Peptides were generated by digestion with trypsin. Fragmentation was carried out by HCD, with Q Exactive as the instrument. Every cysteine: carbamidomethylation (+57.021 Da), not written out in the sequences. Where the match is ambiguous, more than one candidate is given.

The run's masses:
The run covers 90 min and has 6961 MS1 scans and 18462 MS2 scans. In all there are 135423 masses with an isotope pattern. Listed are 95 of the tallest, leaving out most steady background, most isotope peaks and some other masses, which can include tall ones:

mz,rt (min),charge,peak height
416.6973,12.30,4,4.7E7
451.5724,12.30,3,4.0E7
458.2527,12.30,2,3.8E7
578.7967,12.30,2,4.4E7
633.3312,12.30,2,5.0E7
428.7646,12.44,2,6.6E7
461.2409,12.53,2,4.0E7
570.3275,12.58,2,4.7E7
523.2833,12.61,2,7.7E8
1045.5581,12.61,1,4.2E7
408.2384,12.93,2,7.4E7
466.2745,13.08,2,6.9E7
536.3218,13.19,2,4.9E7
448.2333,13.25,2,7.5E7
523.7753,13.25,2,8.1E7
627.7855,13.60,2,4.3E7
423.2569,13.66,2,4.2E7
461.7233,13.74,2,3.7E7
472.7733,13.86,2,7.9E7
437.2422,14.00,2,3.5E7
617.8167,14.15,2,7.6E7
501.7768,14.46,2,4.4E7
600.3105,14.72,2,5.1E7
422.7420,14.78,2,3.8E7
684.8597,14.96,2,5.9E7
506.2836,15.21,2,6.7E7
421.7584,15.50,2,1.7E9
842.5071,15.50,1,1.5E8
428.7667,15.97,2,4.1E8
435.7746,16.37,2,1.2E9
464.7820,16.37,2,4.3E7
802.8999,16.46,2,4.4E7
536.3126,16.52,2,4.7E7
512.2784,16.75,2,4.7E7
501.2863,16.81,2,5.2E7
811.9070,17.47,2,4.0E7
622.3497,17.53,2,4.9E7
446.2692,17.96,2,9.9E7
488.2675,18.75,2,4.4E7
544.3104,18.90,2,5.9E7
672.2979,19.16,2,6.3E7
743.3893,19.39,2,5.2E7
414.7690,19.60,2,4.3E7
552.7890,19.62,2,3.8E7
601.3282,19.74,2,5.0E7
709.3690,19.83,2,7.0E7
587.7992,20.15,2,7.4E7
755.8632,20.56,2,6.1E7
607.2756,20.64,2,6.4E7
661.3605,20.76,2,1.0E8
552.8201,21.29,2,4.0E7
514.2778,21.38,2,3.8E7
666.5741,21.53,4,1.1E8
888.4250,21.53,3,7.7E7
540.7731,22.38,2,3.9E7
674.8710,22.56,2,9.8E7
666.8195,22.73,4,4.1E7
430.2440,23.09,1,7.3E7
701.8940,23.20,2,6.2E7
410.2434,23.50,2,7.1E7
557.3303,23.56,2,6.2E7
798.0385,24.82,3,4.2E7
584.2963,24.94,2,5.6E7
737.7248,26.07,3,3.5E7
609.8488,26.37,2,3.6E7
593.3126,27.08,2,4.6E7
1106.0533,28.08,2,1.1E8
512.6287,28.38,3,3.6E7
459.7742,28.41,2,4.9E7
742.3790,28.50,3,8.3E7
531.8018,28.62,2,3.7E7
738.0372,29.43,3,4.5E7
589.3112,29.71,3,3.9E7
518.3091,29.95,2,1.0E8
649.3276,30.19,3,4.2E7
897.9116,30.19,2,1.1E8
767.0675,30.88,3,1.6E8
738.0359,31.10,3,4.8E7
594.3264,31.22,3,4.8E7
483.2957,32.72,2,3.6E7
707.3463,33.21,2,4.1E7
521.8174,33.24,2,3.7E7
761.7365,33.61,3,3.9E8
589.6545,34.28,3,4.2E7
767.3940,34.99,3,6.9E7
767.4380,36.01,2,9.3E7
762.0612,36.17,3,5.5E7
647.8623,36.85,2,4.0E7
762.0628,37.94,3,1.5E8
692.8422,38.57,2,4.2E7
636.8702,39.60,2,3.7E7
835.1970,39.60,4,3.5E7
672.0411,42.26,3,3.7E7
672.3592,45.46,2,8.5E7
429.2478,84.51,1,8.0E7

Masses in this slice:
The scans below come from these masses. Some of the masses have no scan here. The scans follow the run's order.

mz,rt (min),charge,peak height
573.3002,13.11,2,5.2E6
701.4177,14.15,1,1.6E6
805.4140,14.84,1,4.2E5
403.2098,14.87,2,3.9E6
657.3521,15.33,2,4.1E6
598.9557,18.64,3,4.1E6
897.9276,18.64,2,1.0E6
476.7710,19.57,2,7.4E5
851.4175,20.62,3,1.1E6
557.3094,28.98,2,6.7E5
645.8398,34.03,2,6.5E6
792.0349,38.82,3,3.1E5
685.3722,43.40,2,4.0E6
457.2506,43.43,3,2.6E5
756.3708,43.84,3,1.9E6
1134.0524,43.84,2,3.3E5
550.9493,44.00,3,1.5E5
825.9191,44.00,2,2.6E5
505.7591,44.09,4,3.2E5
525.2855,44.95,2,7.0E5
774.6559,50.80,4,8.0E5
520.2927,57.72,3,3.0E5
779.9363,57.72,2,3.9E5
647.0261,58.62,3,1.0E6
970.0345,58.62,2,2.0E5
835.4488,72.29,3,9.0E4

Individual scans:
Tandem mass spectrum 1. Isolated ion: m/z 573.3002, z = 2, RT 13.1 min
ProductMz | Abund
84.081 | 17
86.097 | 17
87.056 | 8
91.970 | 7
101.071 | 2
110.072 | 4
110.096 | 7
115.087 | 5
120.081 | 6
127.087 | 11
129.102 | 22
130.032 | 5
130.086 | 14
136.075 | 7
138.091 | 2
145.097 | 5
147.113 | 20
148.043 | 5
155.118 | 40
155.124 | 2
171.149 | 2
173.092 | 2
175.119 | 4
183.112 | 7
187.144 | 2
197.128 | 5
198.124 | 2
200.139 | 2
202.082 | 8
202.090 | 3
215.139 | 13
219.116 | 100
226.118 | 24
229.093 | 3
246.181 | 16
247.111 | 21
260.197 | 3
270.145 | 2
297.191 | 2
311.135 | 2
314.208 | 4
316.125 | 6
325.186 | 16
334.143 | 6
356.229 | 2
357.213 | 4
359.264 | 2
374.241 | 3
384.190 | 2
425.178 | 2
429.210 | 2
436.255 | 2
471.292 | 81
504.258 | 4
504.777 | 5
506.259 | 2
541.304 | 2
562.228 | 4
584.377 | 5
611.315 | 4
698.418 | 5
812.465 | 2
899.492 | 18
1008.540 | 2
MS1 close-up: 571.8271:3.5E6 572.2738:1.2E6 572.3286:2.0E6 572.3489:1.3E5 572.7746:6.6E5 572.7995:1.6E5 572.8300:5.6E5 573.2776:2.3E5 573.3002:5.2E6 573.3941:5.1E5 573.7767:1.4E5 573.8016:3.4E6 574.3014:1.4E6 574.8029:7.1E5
Call: M[Oxidation]VSNNIPQVK (prob. 90%)
Annotation: 84.081 -> imm(K-NH3), 86.097 -> imm(L/I), 87.056 -> imm(N), 101.071 -> imm(Q), 129.102 -> y1-H2O, 130.086 -> y1-NH3, 147.113 -> y1, 183.112 -> b2-CH4SO, 198.124 -> PQ-CO internal, 202.082 -> SN internal, 219.116 -> a2, 226.118 -> PQ internal, 229.093 -> NN internal, 246.181 -> y2, 247.111 -> b2, 270.145 -> b3-CH4SO, 316.125 -> SNN internal, 325.186 -> NIP internal, 334.143 -> b3, 356.229 -> y3-H2O, 357.213 -> y3-NH3, 374.241 -> y3, 384.190 -> b4-CH4SO, 429.210 -> SNNI internal, 471.292 -> y4, 541.304 -> parent-CH4SO²⁺, 562.228 -> b5, 584.377 -> y5, 611.315 -> b6-CH4SO, 698.418 -> y6, 812.465 -> y7, 899.492 -> y8

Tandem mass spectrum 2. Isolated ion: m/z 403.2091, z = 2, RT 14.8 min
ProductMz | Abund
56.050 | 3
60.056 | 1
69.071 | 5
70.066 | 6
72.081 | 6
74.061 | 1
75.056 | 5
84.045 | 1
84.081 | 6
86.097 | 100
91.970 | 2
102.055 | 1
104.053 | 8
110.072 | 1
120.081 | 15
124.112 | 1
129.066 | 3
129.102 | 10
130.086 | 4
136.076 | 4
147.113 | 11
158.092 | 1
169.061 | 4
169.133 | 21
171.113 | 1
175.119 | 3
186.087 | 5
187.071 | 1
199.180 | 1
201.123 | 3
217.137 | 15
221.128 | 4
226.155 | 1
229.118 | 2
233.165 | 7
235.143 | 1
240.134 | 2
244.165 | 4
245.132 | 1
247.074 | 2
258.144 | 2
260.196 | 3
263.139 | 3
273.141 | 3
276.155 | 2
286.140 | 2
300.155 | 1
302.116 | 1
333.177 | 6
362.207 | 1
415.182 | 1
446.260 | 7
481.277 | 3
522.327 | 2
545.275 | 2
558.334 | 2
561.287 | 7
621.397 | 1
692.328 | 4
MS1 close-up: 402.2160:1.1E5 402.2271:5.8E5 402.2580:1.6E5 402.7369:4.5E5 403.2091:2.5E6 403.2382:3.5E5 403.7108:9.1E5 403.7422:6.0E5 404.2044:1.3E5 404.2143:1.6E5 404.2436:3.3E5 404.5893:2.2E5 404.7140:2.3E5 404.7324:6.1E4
Call: IMDLGEK (prob. 95%)
Annotation: 84.045 -> imm(E-H2O), 84.081 -> imm(K-NH3), 86.097 -> imm(L/I), 102.055 -> imm(E), 104.053 -> imm(M), 129.102 -> y1-H2O, 130.086 -> y1-NH3, 147.113 -> y1, 169.061 -> GE-H2O internal, 171.113 -> LG internal, 187.071 -> GE internal, 201.123 -> DL-CO internal, 217.137 -> a2, 229.118 -> DL internal, 245.132 -> b2, 247.074 -> MD internal, 258.144 -> y2-H2O, 276.155 -> y2, 286.140 -> DLG internal, 300.155 -> LGE internal, 333.177 -> y3, 415.182 -> DLGE internal, 446.260 -> y4, 561.287 -> y5, 692.328 -> y6

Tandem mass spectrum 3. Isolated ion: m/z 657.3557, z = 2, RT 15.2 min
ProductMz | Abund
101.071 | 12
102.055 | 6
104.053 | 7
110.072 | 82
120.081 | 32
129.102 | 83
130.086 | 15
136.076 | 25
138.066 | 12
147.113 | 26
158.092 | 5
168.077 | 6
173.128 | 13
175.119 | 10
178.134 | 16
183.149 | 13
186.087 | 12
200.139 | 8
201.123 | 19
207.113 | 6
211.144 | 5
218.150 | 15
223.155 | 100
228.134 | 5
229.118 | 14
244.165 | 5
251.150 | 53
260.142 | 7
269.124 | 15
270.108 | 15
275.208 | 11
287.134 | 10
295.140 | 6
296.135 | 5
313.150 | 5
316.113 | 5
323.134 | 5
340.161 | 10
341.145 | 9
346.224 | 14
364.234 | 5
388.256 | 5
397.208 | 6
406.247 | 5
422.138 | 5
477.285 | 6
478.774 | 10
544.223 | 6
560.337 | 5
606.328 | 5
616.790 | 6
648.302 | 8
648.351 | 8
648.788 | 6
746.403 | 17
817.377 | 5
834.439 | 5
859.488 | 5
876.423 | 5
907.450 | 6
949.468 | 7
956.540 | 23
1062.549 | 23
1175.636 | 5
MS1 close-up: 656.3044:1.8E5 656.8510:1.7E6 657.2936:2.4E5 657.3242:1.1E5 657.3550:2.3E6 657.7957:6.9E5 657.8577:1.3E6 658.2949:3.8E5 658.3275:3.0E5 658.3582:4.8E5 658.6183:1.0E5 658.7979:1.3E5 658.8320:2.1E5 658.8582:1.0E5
Call: HIIDIDEAMKK isolated at M+1 (prob. 99%)
Annotation: 102.055 -> imm(E), 104.053 -> imm(M), 110.072 -> imm(H), 129.102 -> y1-H2O, 130.086 -> y1-NH3, 147.113 -> y1, 201.123 -> ID-CO internal, 223.155 -> a2, 229.118 -> ID internal, 251.150 -> b2, 260.142 -> MK internal, 275.208 -> y2, 316.113 -> DEA internal, 346.224 -> b3-H2O, 364.234 -> b3, 406.247 -> y3, 477.285 -> y4, 606.328 -> y5, 834.439 -> y7, 907.450 -> b8, 949.468 -> y8, 1062.549 -> y9, 1175.636 -> y10

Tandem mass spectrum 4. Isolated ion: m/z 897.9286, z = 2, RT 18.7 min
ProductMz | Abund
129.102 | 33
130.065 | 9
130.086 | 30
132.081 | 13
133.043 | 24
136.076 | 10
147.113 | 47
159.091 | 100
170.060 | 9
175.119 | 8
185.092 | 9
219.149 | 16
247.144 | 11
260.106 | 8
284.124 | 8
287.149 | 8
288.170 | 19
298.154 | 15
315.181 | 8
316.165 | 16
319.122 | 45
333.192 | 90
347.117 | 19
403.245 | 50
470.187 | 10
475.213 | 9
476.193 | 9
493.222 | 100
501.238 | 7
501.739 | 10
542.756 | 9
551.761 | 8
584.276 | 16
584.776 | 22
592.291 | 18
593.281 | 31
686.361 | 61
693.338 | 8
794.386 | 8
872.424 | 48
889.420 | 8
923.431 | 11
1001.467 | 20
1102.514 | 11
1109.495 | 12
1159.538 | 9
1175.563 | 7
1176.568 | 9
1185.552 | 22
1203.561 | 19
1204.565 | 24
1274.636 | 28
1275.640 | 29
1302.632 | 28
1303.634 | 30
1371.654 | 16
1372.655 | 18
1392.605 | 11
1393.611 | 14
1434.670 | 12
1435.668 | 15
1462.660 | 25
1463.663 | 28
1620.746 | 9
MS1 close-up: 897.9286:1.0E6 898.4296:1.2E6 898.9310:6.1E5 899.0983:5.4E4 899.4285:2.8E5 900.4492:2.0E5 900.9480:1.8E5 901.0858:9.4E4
Call: VFRPADADETTVCWK (prob. 99%)
Annotation: 129.102 -> y1-H2O, 130.086 -> y1-NH3, 133.043 -> imm(C(cam)), 147.113 -> y1, 159.091 -> imm(W), 219.149 -> a2, 247.144 -> b2, 260.106 -> VC internal, 284.124 -> PAD internal, 315.181 -> y2-H2O, 316.165 -> y2-NH3, 319.122 -> CW-CO internal, 333.192 -> y2, 347.117 -> CW internal, 403.245 -> b3, 470.187 -> PADAD internal, 475.213 -> y3-H2O, 476.193 -> y3-NH3, 493.222 -> y3, 501.238 -> b9²⁺, 542.756 -> b10-H2O²⁺, 551.761 -> b10²⁺, 592.291 -> y4, 593.281 -> b11-H2O²⁺, 686.361 -> b6, 693.338 -> y5, 794.386 -> y6, 872.424 -> b8, 889.420 -> parent-NH3²⁺, 923.431 -> y7, 1001.467 -> b9, 1102.514 -> b10, 1109.495 -> y9, 1175.563 -> a11, 1176.568 -> a11 isotope, 1185.552 -> b11-H2O, 1203.561 -> b11, 1204.565 -> b11 isotope, 1274.636 -> a12, 1275.640 -> a12 isotope, 1302.632 -> b12, 1303.634 -> b12 isotope, 1392.605 -> y12, 1393.611 -> y12 isotope, 1434.670 -> a13, 1435.668 -> a13 isotope, 1462.660 -> b13, 1463.663 -> b13 isotope

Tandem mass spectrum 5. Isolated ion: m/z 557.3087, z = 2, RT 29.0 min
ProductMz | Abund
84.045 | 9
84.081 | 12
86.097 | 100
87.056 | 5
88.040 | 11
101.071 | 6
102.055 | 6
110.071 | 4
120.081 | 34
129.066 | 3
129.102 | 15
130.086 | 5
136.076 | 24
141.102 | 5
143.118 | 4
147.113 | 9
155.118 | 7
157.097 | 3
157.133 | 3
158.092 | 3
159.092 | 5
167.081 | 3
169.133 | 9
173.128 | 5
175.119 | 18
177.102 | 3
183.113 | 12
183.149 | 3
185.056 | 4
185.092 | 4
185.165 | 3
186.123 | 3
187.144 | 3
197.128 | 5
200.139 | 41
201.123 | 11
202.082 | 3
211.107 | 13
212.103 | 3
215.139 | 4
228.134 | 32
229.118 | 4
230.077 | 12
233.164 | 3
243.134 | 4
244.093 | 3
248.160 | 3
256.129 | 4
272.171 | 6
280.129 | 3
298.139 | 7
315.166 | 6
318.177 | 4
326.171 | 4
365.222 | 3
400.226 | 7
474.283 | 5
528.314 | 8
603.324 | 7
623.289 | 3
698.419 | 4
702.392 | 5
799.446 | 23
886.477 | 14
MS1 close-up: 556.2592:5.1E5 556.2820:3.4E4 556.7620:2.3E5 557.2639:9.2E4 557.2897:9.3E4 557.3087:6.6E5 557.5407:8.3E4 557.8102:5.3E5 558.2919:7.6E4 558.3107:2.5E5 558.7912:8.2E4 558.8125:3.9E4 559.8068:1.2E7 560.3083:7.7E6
Call: NLSPVEIWR (prob. 99%)
Annotation: 84.045 -> imm(E-H2O), 86.097 -> imm(L/I), 87.056 -> a1, 102.055 -> imm(E), 157.097 -> SP-CO internal, 158.092 -> y1-NH3, 159.092 -> imm(W), 167.081 -> SP-H2O internal, 169.133 -> PV-CO internal, 173.128 -> LS-CO internal, 175.119 -> y1, 183.113 -> LS-H2O internal, 185.092 -> SP internal, 197.128 -> PV internal, 200.139 -> a2, 201.123 -> LS internal, 211.107 -> b2-NH3, 215.139 -> EI-CO internal, 228.134 -> b2, 229.118 -> VE internal, 243.134 -> EI internal, 298.139 -> b3-NH3, 315.166 -> b3, 326.171 -> PVE internal, 400.226 -> y6²⁺, 474.283 -> y3, 603.324 -> y4, 702.392 -> y5, 799.446 -> y6, 886.477 -> y7

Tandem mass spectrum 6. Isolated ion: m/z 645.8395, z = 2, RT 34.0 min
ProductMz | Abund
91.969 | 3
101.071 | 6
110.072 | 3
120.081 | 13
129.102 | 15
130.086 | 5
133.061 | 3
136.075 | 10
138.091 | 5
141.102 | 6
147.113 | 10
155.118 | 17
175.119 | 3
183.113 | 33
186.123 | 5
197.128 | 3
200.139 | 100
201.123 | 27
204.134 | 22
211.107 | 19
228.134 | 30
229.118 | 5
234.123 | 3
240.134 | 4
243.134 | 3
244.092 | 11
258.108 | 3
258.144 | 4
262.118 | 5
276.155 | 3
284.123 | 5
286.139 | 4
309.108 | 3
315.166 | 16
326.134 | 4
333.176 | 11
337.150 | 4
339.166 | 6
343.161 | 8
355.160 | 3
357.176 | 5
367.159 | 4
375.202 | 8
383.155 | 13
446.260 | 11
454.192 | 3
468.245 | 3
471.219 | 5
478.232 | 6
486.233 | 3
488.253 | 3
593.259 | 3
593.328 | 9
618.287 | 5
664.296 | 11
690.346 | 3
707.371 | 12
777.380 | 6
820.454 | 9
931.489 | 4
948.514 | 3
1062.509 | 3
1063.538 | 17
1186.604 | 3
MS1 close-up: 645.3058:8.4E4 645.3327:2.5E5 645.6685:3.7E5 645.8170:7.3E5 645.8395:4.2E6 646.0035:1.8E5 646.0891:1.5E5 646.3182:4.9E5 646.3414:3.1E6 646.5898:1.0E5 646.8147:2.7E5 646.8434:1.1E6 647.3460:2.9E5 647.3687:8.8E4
Call: NLDQLNFLEGK (prob. 99%)
Annotation: 101.071 -> imm(Q), 120.081 -> imm(F), 129.102 -> y1-H2O, 130.086 -> y1-NH3, 147.113 -> y1, 186.123 -> y2-H2O, 200.139 -> a2, 201.123 -> LD-CO internal, 204.134 -> y2, 211.107 -> b2-NH3, 228.134 -> b2, 229.118 -> LD internal, 234.123 -> NF-CO internal, 243.134 -> LE internal, 244.092 -> DQ internal, 262.118 -> NF internal, 315.166 -> a3, 326.134 -> b3-NH3, 333.176 -> y3, 343.161 -> b3, 357.176 -> LDQ internal, 375.202 -> LNF internal, 446.260 -> y4, 454.192 -> b4-NH3, 471.219 -> b4, 593.328 -> y5, 690.346 -> y6-NH3, 707.371 -> y6, 820.454 -> y7, 931.489 -> y8-NH3, 948.514 -> y8, 1063.538 -> y9

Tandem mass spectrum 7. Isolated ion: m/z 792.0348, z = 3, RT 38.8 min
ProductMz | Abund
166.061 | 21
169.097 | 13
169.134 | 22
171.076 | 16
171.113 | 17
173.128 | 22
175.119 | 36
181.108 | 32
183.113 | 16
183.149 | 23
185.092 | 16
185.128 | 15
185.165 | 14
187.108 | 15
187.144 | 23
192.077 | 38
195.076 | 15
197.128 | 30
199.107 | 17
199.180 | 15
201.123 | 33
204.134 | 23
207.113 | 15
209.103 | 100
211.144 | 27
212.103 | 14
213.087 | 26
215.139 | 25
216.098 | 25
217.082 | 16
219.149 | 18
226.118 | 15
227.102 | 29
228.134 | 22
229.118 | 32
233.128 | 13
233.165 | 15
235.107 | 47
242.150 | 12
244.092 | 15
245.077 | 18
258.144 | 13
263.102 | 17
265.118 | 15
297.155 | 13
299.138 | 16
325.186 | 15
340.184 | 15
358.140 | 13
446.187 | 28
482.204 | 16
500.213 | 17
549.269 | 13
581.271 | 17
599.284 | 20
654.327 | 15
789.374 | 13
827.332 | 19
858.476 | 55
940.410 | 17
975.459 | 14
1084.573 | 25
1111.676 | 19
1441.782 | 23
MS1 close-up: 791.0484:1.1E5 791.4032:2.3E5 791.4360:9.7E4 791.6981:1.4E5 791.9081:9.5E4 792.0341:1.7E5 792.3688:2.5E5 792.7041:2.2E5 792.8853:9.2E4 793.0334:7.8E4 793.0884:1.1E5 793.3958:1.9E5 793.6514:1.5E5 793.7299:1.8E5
Call: none found

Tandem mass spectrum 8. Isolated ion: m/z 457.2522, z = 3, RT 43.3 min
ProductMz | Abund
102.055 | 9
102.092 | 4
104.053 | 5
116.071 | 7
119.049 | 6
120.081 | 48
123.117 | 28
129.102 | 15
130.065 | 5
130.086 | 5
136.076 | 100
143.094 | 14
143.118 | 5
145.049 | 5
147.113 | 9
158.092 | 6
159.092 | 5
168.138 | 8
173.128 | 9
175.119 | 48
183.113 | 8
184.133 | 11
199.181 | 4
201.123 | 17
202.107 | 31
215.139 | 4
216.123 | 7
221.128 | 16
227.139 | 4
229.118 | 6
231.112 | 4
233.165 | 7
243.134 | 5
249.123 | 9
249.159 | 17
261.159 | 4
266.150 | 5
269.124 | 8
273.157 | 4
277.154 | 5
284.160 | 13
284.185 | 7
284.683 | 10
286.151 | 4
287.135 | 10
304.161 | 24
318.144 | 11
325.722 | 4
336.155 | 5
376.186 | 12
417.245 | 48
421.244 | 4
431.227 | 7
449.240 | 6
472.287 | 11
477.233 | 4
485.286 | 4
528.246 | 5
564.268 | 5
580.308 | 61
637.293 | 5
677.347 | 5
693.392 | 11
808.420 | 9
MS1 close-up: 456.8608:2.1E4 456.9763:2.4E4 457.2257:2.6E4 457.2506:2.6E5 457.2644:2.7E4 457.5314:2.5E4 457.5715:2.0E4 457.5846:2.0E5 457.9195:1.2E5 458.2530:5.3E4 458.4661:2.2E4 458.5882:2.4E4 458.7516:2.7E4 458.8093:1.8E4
Call: ISTFLDIYIER (prob. 99%)
Annotation: 102.055 -> imm(E), 120.081 -> imm(F), 136.076 -> imm(Y), 158.092 -> y1-NH3, 173.128 -> a2, 175.119 -> y1, 183.113 -> b2-H2O, 201.123 -> b2, 215.139 -> IE-CO internal, 221.128 -> TF-CO internal, 229.118 -> LD internal, 231.112 -> TF-H2O internal, 233.165 -> FL-CO internal, 243.134 -> IE internal, 249.123 -> TF internal, 249.159 -> IY-CO internal, 261.159 -> FL internal, 277.154 -> IY internal, 284.160 -> b3-H2O, 286.151 -> y2-H2O, 287.135 -> y2-NH3, 304.161 -> y2, 318.144 -> STF-H2O internal, 336.155 -> STF internal, 376.186 -> FLD internal, 417.245 -> y3, 421.244 -> a4, 431.227 -> b4-H2O, 449.240 -> b4, 477.233 -> TFLD internal, 580.308 -> y4, 677.347 -> b6, 693.392 -> y5, 808.420 -> y6

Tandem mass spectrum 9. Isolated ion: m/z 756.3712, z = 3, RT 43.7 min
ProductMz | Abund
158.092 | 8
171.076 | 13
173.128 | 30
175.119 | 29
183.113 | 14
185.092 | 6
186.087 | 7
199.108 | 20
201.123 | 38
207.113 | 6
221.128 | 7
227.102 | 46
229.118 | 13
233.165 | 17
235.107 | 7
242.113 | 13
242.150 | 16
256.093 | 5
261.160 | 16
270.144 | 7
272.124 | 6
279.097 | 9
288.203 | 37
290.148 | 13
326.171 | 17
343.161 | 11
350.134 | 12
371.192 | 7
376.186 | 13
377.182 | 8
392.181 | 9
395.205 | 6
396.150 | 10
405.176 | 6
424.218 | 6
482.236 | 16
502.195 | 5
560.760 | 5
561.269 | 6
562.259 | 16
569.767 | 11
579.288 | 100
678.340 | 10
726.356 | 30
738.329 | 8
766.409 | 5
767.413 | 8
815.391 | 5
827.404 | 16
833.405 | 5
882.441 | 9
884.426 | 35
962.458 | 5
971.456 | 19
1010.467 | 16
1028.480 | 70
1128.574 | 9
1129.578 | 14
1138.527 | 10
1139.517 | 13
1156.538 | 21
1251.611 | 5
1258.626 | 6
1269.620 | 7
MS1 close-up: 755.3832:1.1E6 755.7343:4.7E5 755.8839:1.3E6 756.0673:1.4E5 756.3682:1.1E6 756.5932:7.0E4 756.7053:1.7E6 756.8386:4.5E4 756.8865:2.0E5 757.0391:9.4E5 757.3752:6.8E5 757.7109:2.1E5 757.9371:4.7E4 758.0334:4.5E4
Call: VTSTAYDLFLQGSGTFPSGYR (prob. 99%)
Annotation: 158.092 -> y1-NH3, 173.128 -> a2, 175.119 -> y1, 183.113 -> b2-H2O, 185.092 -> PS internal, 186.087 -> QG internal, 201.123 -> b2, 207.113 -> AY-CO internal, 229.118 -> DL internal, 233.165 -> LF-CO internal, 235.107 -> AY internal, 242.113 -> PSG internal, 242.150 -> LQ internal, 261.160 -> LF internal, 270.144 -> b3-H2O, 279.097 -> YD internal, 290.148 -> y5²⁺, 350.134 -> AYD internal, 371.192 -> b4-H2O, 376.186 -> DLF internal, 392.181 -> YDL internal, 395.205 -> y3, 405.176 -> PSGY internal, 482.236 -> y4, 562.259 -> y5-NH3, 569.767 -> y11-H2O²⁺, 579.288 -> y5, 726.356 -> y6, 738.329 -> b7, 827.404 -> y7, 833.405 -> b8-H2O, 884.426 -> y8, 971.456 -> y9, 1010.467 -> y10-H2O, 1028.480 -> y10, 1138.527 -> y11-H2O, 1139.517 -> y11-NH3, 1156.538 -> y11, 1251.611 -> y12-H2O, 1269.620 -> y12

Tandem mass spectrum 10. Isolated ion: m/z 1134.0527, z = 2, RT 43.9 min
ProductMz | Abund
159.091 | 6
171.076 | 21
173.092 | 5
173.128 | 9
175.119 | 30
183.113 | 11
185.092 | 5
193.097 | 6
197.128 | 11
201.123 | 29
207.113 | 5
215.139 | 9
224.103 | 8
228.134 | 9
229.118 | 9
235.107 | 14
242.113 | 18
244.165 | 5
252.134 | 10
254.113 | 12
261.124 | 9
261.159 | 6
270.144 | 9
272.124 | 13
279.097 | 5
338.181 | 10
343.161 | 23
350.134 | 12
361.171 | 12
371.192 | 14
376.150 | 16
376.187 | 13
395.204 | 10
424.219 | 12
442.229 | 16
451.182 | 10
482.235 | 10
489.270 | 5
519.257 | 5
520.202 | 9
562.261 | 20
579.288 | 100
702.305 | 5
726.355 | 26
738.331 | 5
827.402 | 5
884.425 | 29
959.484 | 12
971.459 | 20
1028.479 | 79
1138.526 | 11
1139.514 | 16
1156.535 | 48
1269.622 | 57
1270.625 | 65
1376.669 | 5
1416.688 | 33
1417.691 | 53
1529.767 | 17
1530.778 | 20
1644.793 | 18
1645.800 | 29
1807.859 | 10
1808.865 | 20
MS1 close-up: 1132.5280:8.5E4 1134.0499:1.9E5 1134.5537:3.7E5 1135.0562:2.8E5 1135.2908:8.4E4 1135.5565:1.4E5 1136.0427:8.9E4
Same neutral mass as scan 9, in a different charge state and at about the same time. Shared peaks include scan 9's y5, y6, y7, y8, y9, y10, y11 and y12.
Call: VTSTAYDLFLQGSGTFPSGYR (prob. 99%)
Annotation: 173.092 -> TA internal, 173.128 -> a2, 175.119 -> y1, 183.113 -> b2-H2O, 185.092 -> PS internal, 201.123 -> b2, 207.113 -> AY-CO internal, 224.103 -> PSG-H2O internal, 229.118 -> DL internal, 235.107 -> AY internal, 242.113 -> PSG internal, 261.159 -> LF internal, 270.144 -> b3-H2O, 279.097 -> YD internal, 338.181 -> y2, 350.134 -> AYD internal, 361.171 -> TSTA internal, 371.192 -> b4-H2O, 376.187 -> DLF internal, 395.204 -> y3, 442.229 -> b5-H2O, 451.182 -> TAYD internal, 482.235 -> y4, 489.270 -> DLFL internal, 562.261 -> y5-NH3, 579.288 -> y5, 726.355 -> y6, 738.331 -> b7, 827.402 -> y7, 884.425 -> y8, 971.459 -> y9, 1028.479 -> y10, 1138.526 -> y11-H2O, 1139.514 -> y11-NH3, 1156.535 -> y11, 1269.622 -> y12, 1270.625 -> y12 isotope, 1416.688 -> y13, 1417.691 -> y13 isotope, 1529.767 -> y14, 1530.778 -> y14 isotope, 1644.793 -> y15, 1645.800 -> y15 isotope, 1807.859 -> y16, 1808.865 -> y16 isotope

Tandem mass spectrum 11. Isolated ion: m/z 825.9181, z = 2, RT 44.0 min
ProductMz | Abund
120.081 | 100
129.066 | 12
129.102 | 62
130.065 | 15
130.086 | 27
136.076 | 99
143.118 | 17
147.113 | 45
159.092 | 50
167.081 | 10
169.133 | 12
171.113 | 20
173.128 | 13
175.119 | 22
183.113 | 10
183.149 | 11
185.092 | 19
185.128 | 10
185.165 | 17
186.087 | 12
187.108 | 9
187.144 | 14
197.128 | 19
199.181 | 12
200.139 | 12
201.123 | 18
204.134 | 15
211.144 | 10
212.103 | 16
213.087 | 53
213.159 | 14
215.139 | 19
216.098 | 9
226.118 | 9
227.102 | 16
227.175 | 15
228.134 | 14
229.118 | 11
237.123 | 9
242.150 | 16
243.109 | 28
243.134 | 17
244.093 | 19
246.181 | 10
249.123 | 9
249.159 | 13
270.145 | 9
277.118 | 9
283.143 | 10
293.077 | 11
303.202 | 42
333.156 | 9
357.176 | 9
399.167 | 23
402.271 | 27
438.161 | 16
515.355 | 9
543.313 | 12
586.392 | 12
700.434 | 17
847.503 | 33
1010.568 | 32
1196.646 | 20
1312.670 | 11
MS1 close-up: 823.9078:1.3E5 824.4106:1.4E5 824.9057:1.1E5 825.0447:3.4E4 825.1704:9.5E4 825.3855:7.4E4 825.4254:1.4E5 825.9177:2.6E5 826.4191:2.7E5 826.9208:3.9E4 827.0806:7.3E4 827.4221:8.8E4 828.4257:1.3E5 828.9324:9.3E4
Call: AGNPDWYFNALVGVK (prob. 99%)
Annotation: 120.081 -> imm(F), 129.066 -> b2, 129.102 -> y1-H2O, 130.086 -> y1-NH3, 136.076 -> imm(Y), 147.113 -> y1, 159.092 -> imm(W), 185.092 -> PD-CO internal, 185.128 -> AL internal, 185.165 -> LV-CO internal, 186.087 -> NA internal, 212.103 -> NP internal, 213.087 -> PD internal, 213.159 -> LV internal, 243.109 -> b3, 246.181 -> y2, 303.202 -> y3, 333.156 -> FNA internal, 399.167 -> PDW internal, 402.271 -> y4, 438.161 -> b5-NH3, 515.355 -> y5, 586.392 -> y6, 700.434 -> y7, 847.503 -> y8, 1010.568 -> y9, 1196.646 -> y10

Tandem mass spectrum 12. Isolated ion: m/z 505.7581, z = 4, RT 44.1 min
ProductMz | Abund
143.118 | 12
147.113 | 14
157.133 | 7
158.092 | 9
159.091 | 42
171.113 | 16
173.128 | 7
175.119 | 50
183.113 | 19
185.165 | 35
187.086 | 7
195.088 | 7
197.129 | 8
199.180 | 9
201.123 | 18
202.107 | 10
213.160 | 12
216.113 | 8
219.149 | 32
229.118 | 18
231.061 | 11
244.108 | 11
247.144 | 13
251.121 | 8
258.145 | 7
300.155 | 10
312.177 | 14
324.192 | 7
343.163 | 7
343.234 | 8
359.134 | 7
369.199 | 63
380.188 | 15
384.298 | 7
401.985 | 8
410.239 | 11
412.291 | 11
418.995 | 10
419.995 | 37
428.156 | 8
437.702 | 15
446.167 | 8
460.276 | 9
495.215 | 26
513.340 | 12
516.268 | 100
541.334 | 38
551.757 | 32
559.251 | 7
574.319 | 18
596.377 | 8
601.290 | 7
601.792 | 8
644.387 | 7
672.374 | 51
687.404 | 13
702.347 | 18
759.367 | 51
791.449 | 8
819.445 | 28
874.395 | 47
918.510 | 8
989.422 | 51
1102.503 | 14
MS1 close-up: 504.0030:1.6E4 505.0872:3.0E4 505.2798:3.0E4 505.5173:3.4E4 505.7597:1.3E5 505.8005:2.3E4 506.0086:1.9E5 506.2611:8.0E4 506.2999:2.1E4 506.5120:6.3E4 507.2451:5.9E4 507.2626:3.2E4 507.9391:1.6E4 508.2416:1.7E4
Call: KLGLEMFVLDDGWFGHR (prob. 50%); or KLGIEMFVLDDGWFGHR (prob. 50%)
The I/L forms fit the peaks equally well.
Annotation for the leading candidate: 143.118 -> LG-CO internal, 158.092 -> y1-NH3, 159.091 -> imm(W), 171.113 -> LG internal, 175.119 -> y1, 185.165 -> VL-CO internal, 195.088 -> GH internal, 201.123 -> LD-CO internal, 213.160 -> VL internal, 216.113 -> GW-CO internal, 219.149 -> FV-CO internal, 229.118 -> LD internal, 231.061 -> DD internal, 244.108 -> GW internal, 247.144 -> FV internal, 300.155 -> GLE internal, 312.177 -> y2, 343.163 -> y5-NH3²⁺, 359.134 -> DGW internal, 369.199 -> y3, 380.188 -> y6²⁺, 384.298 -> a4, 412.291 -> b4, 437.702 -> y7²⁺, 495.215 -> y8²⁺, 513.340 -> a5, 516.268 -> y4, 541.334 -> b5, 551.757 -> y9²⁺, 601.290 -> y10²⁺, 601.792 -> y10²⁺ isotope, 672.374 -> b6, 702.347 -> y5, 759.367 -> y6, 791.449 -> a7, 819.445 -> b7, 874.395 -> y7, 918.510 -> b8, 989.422 -> y8, 1102.503 -> y9

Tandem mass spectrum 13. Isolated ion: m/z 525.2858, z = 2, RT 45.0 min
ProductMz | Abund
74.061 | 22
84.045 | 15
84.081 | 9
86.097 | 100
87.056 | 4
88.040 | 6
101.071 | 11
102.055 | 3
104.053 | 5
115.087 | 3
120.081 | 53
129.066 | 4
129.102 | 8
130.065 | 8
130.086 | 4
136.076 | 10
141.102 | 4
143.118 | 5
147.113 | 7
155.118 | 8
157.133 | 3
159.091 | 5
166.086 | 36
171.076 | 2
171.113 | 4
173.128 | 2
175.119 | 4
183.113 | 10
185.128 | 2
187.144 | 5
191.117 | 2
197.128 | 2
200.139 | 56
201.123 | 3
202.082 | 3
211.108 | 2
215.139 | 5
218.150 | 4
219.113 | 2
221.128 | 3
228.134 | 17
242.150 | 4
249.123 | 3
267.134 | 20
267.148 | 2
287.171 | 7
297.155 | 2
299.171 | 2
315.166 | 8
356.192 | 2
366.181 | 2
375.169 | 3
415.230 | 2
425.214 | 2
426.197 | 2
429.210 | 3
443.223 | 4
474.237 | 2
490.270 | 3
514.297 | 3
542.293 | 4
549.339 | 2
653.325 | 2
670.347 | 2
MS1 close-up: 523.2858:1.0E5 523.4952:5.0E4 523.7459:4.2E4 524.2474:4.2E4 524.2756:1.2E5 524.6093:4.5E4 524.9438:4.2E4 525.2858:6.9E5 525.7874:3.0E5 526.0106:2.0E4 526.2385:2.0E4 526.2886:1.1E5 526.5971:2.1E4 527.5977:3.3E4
Call: NISGGIQLTF (prob. 90%)
Annotation: 74.061 -> imm(T), 84.045 -> imm(Q-NH3), 86.097 -> imm(L/I), 87.056 -> a1, 101.071 -> imm(Q), 120.081 -> imm(F), 143.118 -> GI-CO internal, 166.086 -> y1, 171.113 -> GI internal, 173.128 -> IS-CO internal, 183.113 -> IS-H2O internal, 187.144 -> LT-CO internal, 197.128 -> LT-H2O internal, 200.139 -> a2, 201.123 -> IS internal, 202.082 -> SGG internal, 211.108 -> b2-NH3, 215.139 -> LT internal, 228.134 -> b2, 242.150 -> IQ internal, 249.123 -> y2-H2O, 267.134 -> y2, 287.171 -> a3, 297.155 -> b3-H2O, 299.171 -> GIQ internal, 315.166 -> b3, 356.192 -> GGIQ internal, 429.210 -> b5, 490.270 -> y4-H2O, 514.297 -> a6, 542.293 -> b6, 653.325 -> b7-NH3, 670.347 -> b7

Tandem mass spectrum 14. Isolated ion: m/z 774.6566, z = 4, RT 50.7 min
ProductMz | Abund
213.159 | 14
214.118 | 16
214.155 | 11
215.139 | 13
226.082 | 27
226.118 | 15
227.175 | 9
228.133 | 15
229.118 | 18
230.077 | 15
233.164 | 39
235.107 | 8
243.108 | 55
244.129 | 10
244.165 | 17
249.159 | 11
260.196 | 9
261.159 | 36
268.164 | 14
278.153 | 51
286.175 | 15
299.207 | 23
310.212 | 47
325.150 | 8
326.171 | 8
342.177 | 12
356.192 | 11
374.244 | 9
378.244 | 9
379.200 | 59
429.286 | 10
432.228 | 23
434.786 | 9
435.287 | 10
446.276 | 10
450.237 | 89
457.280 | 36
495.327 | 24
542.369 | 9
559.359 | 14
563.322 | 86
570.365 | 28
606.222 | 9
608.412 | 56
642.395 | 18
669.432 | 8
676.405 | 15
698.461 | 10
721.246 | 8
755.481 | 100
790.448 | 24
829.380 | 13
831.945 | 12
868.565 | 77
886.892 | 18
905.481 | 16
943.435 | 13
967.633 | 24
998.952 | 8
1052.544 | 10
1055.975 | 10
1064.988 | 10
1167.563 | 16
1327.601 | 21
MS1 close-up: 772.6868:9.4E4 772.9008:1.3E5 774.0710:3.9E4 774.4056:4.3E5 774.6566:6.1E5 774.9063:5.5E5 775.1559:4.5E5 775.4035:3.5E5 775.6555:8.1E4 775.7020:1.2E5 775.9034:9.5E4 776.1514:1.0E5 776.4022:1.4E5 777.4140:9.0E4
Call: LGKPVIFLVNQLDSDKCDFDNIIATMK isolated at M+1 (prob. 85%); or LGKPVIFLVN[Deamidated]QLDSDKCDFDNIIATMK (prob. 10%)
The extra dalton could be deamidation or an isotope peak.
Annotation for the leading candidate: 213.159 -> VI internal, 214.118 -> VN internal, 227.175 -> II internal, 228.133 -> NI internal, 229.118 -> LD internal, 230.077 -> DN internal, 233.164 -> IF-CO internal, 243.108 -> NQ internal, 244.129 -> DK internal, 261.159 -> IF internal, 268.164 -> IAT-H2O internal, 278.153 -> y2, 286.175 -> IAT internal, 299.207 -> b3, 310.212 -> PVI internal, 342.177 -> VNQ internal, 356.192 -> NQL internal, 374.244 -> IFL internal, 378.244 -> b7²⁺, 379.200 -> y3, 432.228 -> y4-H2O, 434.786 -> b8²⁺, 435.287 -> b8²⁺ isotope, 450.237 -> y4, 457.280 -> PVIF internal, 495.327 -> b5, 563.322 -> y5, 570.365 -> PVIFL internal, 608.412 -> b6, 669.432 -> PVIFLV internal, 676.405 -> y6, 755.481 -> b7, 790.448 -> y7, 829.380 -> y14²⁺, 868.565 -> b8, 886.892 -> y15²⁺, 905.481 -> y8, 943.435 -> y16²⁺, 967.633 -> b9, 998.952 -> y17-NH3²⁺, 1052.544 -> y9, 1055.975 -> y18-NH3²⁺, 1167.563 -> y10, 1327.601 -> y11

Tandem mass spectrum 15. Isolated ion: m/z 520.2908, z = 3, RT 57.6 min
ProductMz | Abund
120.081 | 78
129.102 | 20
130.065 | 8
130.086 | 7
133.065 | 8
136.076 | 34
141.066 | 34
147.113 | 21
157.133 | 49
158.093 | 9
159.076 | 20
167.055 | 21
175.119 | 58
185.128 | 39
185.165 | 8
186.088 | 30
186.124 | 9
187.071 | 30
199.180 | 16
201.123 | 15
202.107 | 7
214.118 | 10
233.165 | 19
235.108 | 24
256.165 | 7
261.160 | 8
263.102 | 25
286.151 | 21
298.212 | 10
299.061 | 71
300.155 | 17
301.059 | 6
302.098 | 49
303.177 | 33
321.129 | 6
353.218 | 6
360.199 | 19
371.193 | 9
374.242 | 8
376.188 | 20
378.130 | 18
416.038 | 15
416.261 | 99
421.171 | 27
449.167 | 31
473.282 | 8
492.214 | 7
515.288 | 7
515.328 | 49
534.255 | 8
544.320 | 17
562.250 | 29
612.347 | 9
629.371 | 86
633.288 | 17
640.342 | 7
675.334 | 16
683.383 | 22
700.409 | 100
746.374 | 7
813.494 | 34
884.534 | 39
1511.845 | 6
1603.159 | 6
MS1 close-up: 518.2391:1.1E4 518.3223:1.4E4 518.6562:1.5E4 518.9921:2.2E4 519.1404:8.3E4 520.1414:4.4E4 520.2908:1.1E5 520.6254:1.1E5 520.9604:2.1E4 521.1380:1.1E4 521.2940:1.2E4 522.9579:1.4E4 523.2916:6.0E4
Call: ADDFIIAIANVIQR (prob. 99%)
Annotation: 120.081 -> imm(F), 157.133 -> IA-CO internal, 158.093 -> y1-NH3, 159.076 -> a2, 175.119 -> y1, 185.128 -> IA internal, 186.088 -> AN internal, 186.124 -> NV-CO internal, 187.071 -> b2, 214.118 -> NV internal, 233.165 -> FI-CO internal, 235.108 -> DF-CO internal, 256.165 -> AIA internal, 261.160 -> FI internal, 263.102 -> DF internal, 286.151 -> y2-NH3, 298.212 -> IIA internal, 302.098 -> b3, 303.177 -> y2, 374.242 -> FII internal, 376.188 -> DFI internal, 378.130 -> DDF internal, 416.261 -> y3, 421.171 -> a4, 449.167 -> b4, 515.328 -> y4, 534.255 -> a5, 562.250 -> b5, 612.347 -> y5-NH3, 629.371 -> y5, 675.334 -> b6, 683.383 -> y6-NH3, 700.409 -> y6, 746.374 -> b7, 813.494 -> y7, 884.534 -> y8

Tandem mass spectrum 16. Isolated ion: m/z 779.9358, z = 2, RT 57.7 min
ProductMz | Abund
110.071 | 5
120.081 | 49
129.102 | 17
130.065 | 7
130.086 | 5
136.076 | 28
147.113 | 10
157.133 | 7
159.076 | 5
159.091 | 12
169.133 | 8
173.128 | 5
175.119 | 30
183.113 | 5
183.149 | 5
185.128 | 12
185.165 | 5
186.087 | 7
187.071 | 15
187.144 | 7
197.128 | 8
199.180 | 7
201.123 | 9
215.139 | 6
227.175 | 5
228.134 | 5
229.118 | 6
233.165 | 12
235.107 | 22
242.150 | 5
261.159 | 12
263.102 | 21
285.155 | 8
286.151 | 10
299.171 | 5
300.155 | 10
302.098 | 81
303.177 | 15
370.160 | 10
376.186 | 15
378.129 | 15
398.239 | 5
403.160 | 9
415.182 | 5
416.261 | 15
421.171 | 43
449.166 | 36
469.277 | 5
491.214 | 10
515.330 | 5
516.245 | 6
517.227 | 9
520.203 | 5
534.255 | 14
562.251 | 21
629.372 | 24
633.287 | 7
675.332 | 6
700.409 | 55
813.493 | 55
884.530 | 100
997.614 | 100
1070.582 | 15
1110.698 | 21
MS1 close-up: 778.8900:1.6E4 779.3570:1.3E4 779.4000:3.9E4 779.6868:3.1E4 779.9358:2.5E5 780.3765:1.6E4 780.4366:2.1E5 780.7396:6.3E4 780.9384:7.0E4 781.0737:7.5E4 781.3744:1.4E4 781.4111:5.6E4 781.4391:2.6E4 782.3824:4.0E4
Same neutral mass as scan 15, in a different charge state and at about the same time. Recurring here: scan 15's y1, y2, y3, y4, y5, y6, y7 and y8.
Call: ADDFIIAIANVIQR (prob. 99%)
Annotation: 120.081 -> imm(F), 157.133 -> IA-CO internal, 159.076 -> a2, 175.119 -> y1, 185.128 -> IA internal, 186.087 -> AN internal, 187.071 -> b2, 199.180 -> II-CO internal, 227.175 -> II internal, 233.165 -> FI-CO internal, 235.107 -> DF-CO internal, 242.150 -> IQ internal, 261.159 -> FI internal, 263.102 -> DF internal, 285.155 -> ANV internal, 286.151 -> y2-NH3, 299.171 -> IAN internal, 302.098 -> b3, 303.177 -> y2, 376.186 -> DFI internal, 378.129 -> DDF internal, 398.239 -> IANV internal, 416.261 -> y3, 421.171 -> a4, 449.166 -> b4, 491.214 -> DDFI internal, 515.330 -> y4, 534.255 -> a5, 562.251 -> b5, 629.372 -> y5, 675.332 -> b6, 700.409 -> y6, 813.493 -> y7, 884.530 -> y8, 997.614 -> y9, 1110.698 -> y10

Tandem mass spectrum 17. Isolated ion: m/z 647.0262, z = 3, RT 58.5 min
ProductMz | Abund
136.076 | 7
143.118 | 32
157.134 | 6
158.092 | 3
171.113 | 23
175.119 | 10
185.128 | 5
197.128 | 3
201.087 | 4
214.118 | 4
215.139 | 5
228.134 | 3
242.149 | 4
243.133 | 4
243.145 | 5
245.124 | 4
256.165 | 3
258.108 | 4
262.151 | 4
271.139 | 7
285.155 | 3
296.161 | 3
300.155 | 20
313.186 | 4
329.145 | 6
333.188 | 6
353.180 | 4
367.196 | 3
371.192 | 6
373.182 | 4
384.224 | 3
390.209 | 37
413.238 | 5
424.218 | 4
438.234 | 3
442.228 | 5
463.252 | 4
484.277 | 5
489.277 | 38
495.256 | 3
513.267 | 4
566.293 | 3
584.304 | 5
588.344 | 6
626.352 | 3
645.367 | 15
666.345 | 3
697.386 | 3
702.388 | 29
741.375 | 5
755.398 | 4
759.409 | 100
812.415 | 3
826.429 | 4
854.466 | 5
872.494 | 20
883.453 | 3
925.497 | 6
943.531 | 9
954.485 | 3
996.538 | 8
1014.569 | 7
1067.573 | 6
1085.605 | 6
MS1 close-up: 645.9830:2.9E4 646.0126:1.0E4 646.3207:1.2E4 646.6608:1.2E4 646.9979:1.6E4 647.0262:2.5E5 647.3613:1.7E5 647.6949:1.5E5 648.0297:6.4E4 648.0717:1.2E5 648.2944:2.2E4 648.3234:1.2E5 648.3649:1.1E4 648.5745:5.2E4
Call: GIELAEQLAAALGGGVVGASR (prob. 99%)
Annotation: 143.118 -> a2, 157.134 -> LA-CO internal, 158.092 -> y1-NH3, 171.113 -> b2, 175.119 -> y1, 185.128 -> LA internal, 201.087 -> AE internal, 214.118 -> AAA internal, 215.139 -> IE-CO internal, 228.134 -> LGG internal, 242.149 -> QL internal, 243.133 -> IE internal, 245.124 -> y2-NH3, 256.165 -> LAA internal, 258.108 -> EQ internal, 262.151 -> y2, 271.139 -> GGGV internal, 285.155 -> LGGG internal, 300.155 -> b3, 313.186 -> QLA internal, 329.145 -> AEQ internal, 333.188 -> y3, 353.180 -> EQL-H2O internal, 371.192 -> EQL internal, 373.182 -> y4-NH3, 384.224 -> QLAA internal, 390.209 -> y4, 413.238 -> b4, 442.228 -> LAEQ internal, 484.277 -> b5, 489.277 -> y5, 588.344 -> y6, 645.367 -> y7, 702.388 -> y8, 741.375 -> b7, 755.398 -> y17-NH3²⁺, 759.409 -> y9, 854.466 -> b8, 872.494 -> y10, 925.497 -> b9, 943.531 -> y11, 996.538 -> b10, 1014.569 -> y12, 1067.573 -> b11, 1085.605 -> y13

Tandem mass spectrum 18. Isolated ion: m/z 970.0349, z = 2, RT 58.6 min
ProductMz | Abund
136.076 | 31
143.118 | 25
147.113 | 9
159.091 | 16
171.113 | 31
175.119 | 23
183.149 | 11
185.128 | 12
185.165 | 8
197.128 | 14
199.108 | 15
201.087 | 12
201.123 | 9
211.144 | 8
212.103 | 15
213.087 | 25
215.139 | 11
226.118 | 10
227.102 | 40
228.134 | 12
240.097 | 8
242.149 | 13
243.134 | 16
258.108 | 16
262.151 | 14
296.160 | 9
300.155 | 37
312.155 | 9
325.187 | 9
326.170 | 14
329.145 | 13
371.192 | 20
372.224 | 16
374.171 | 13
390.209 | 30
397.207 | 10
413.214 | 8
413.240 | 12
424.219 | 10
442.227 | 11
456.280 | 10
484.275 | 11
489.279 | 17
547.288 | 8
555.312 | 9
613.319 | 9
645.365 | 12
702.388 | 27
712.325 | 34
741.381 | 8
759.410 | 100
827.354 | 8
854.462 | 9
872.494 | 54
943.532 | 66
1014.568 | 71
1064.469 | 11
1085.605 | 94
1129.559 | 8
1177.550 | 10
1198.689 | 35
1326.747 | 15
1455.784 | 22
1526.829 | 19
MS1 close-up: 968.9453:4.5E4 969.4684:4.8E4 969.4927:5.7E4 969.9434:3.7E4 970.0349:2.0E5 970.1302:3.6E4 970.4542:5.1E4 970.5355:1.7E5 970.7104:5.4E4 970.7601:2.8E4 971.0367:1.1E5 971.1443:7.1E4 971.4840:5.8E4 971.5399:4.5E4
Same neutral mass as scan 17, at another charge and at about the same time. The peaks in common include scan 17's y5, y7, y8, y9, y10, y11, y12 and y13.
Call: GIELAEQLAAALGGGVVGASR (prob. 99%)
Annotation: 143.118 -> a2, 171.113 -> b2, 175.119 -> y1, 185.128 -> LA internal, 201.087 -> AE internal, 215.139 -> IE-CO internal, 228.134 -> LGG internal, 240.097 -> EQ-H2O internal, 242.149 -> QL internal, 243.134 -> IE internal, 258.108 -> EQ internal, 262.151 -> y2, 300.155 -> b3, 329.145 -> AEQ internal, 371.192 -> EQL internal, 390.209 -> y4, 413.240 -> b4, 442.227 -> LAEQ internal, 456.280 -> a5, 484.275 -> b5, 489.279 -> y5, 613.319 -> b6, 645.365 -> y7, 702.388 -> y8, 741.381 -> b7, 759.410 -> y9, 854.462 -> b8, 872.494 -> y10, 943.532 -> y11, 1014.568 -> y12, 1085.605 -> y13, 1198.689 -> y14, 1326.747 -> y15, 1455.784 -> y16, 1526.829 -> y17

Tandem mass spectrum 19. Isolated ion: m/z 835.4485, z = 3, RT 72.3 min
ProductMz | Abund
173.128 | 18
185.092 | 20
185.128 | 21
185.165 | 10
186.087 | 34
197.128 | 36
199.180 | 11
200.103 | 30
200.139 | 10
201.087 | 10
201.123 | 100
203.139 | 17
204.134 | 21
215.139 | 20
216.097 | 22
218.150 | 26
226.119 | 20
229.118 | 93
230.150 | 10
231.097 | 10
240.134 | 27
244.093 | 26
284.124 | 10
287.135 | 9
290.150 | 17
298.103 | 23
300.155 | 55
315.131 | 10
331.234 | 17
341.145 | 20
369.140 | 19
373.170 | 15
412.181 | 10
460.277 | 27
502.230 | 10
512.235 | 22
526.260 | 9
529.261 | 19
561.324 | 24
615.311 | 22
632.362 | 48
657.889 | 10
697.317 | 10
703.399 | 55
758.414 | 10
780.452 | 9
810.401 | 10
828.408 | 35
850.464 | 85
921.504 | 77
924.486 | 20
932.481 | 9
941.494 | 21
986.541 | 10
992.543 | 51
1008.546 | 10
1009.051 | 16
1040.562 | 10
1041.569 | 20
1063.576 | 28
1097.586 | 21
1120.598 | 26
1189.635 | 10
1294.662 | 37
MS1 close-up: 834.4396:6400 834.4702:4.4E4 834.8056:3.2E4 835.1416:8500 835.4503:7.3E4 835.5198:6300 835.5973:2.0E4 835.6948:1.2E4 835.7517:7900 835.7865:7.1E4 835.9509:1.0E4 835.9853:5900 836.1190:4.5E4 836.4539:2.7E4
Call: DLAQTEGLLVGISSGAAAFAATEIAK (prob. 50%); or DLAQTEGILVGISSGAAAFAATEIAK (prob. 50%)
The I/L forms fit the peaks equally well.
Annotation for the leading candidate: 185.128 -> LA internal, 200.103 -> AQ internal, 200.139 -> y2-H2O, 201.123 -> a2, 216.097 -> SGA internal, 218.150 -> y2, 229.118 -> b2, 231.097 -> TE internal, 287.135 -> SGAA internal, 290.150 -> AAF internal, 300.155 -> b3, 331.234 -> y3, 373.170 -> AATE internal, 460.277 -> y4, 512.235 -> b5-NH3, 529.261 -> b5, 561.324 -> y5, 632.362 -> y6, 697.317 -> b7-H2O, 703.399 -> y7, 810.401 -> b8-H2O, 828.408 -> b8, 850.464 -> y8, 921.504 -> y9, 941.494 -> b9, 992.543 -> y10, 1040.562 -> b10, 1063.576 -> y11, 1097.586 -> b11, 1120.598 -> y12, 1294.662 -> y14

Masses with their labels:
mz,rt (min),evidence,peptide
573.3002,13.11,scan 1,M[Oxidation]VSNNIPQVK
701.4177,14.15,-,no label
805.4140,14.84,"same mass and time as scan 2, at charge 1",IMDLGEK
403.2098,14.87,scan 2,IMDLGEK
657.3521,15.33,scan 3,HIIDIDEAMKK isolated at M+1
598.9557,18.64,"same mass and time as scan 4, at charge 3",VFRPADADETTVCWK
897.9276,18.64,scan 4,VFRPADADETTVCWK
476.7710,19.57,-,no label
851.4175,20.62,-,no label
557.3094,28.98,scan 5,NLSPVEIWR
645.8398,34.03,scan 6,NLDQLNFLEGK
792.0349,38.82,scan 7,no label
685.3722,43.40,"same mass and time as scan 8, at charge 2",ISTFLDIYIER
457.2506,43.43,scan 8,ISTFLDIYIER
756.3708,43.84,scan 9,VTSTAYDLFLQGSGTFPSGYR
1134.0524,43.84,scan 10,VTSTAYDLFLQGSGTFPSGYR
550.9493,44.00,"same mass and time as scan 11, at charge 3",AGNPDWYFNALVGVK
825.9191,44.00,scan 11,AGNPDWYFNALVGVK
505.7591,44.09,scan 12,KLGLEMFVLDDGWFGHR (I or L uncertain)
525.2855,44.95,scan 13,NISGGIQLTF
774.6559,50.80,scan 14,LGKPVIFLVNQLDSDKCDFDNIIATMK isolated at M+1
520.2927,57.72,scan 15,ADDFIIAIANVIQR
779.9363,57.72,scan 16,ADDFIIAIANVIQR
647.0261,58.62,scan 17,GIELAEQLAAALGGGVVGASR
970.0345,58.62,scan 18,GIELAEQLAAALGGGVVGASR
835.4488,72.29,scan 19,DLAQTEGLLVGISSGAAAFAATEIAK (I or L uncertain)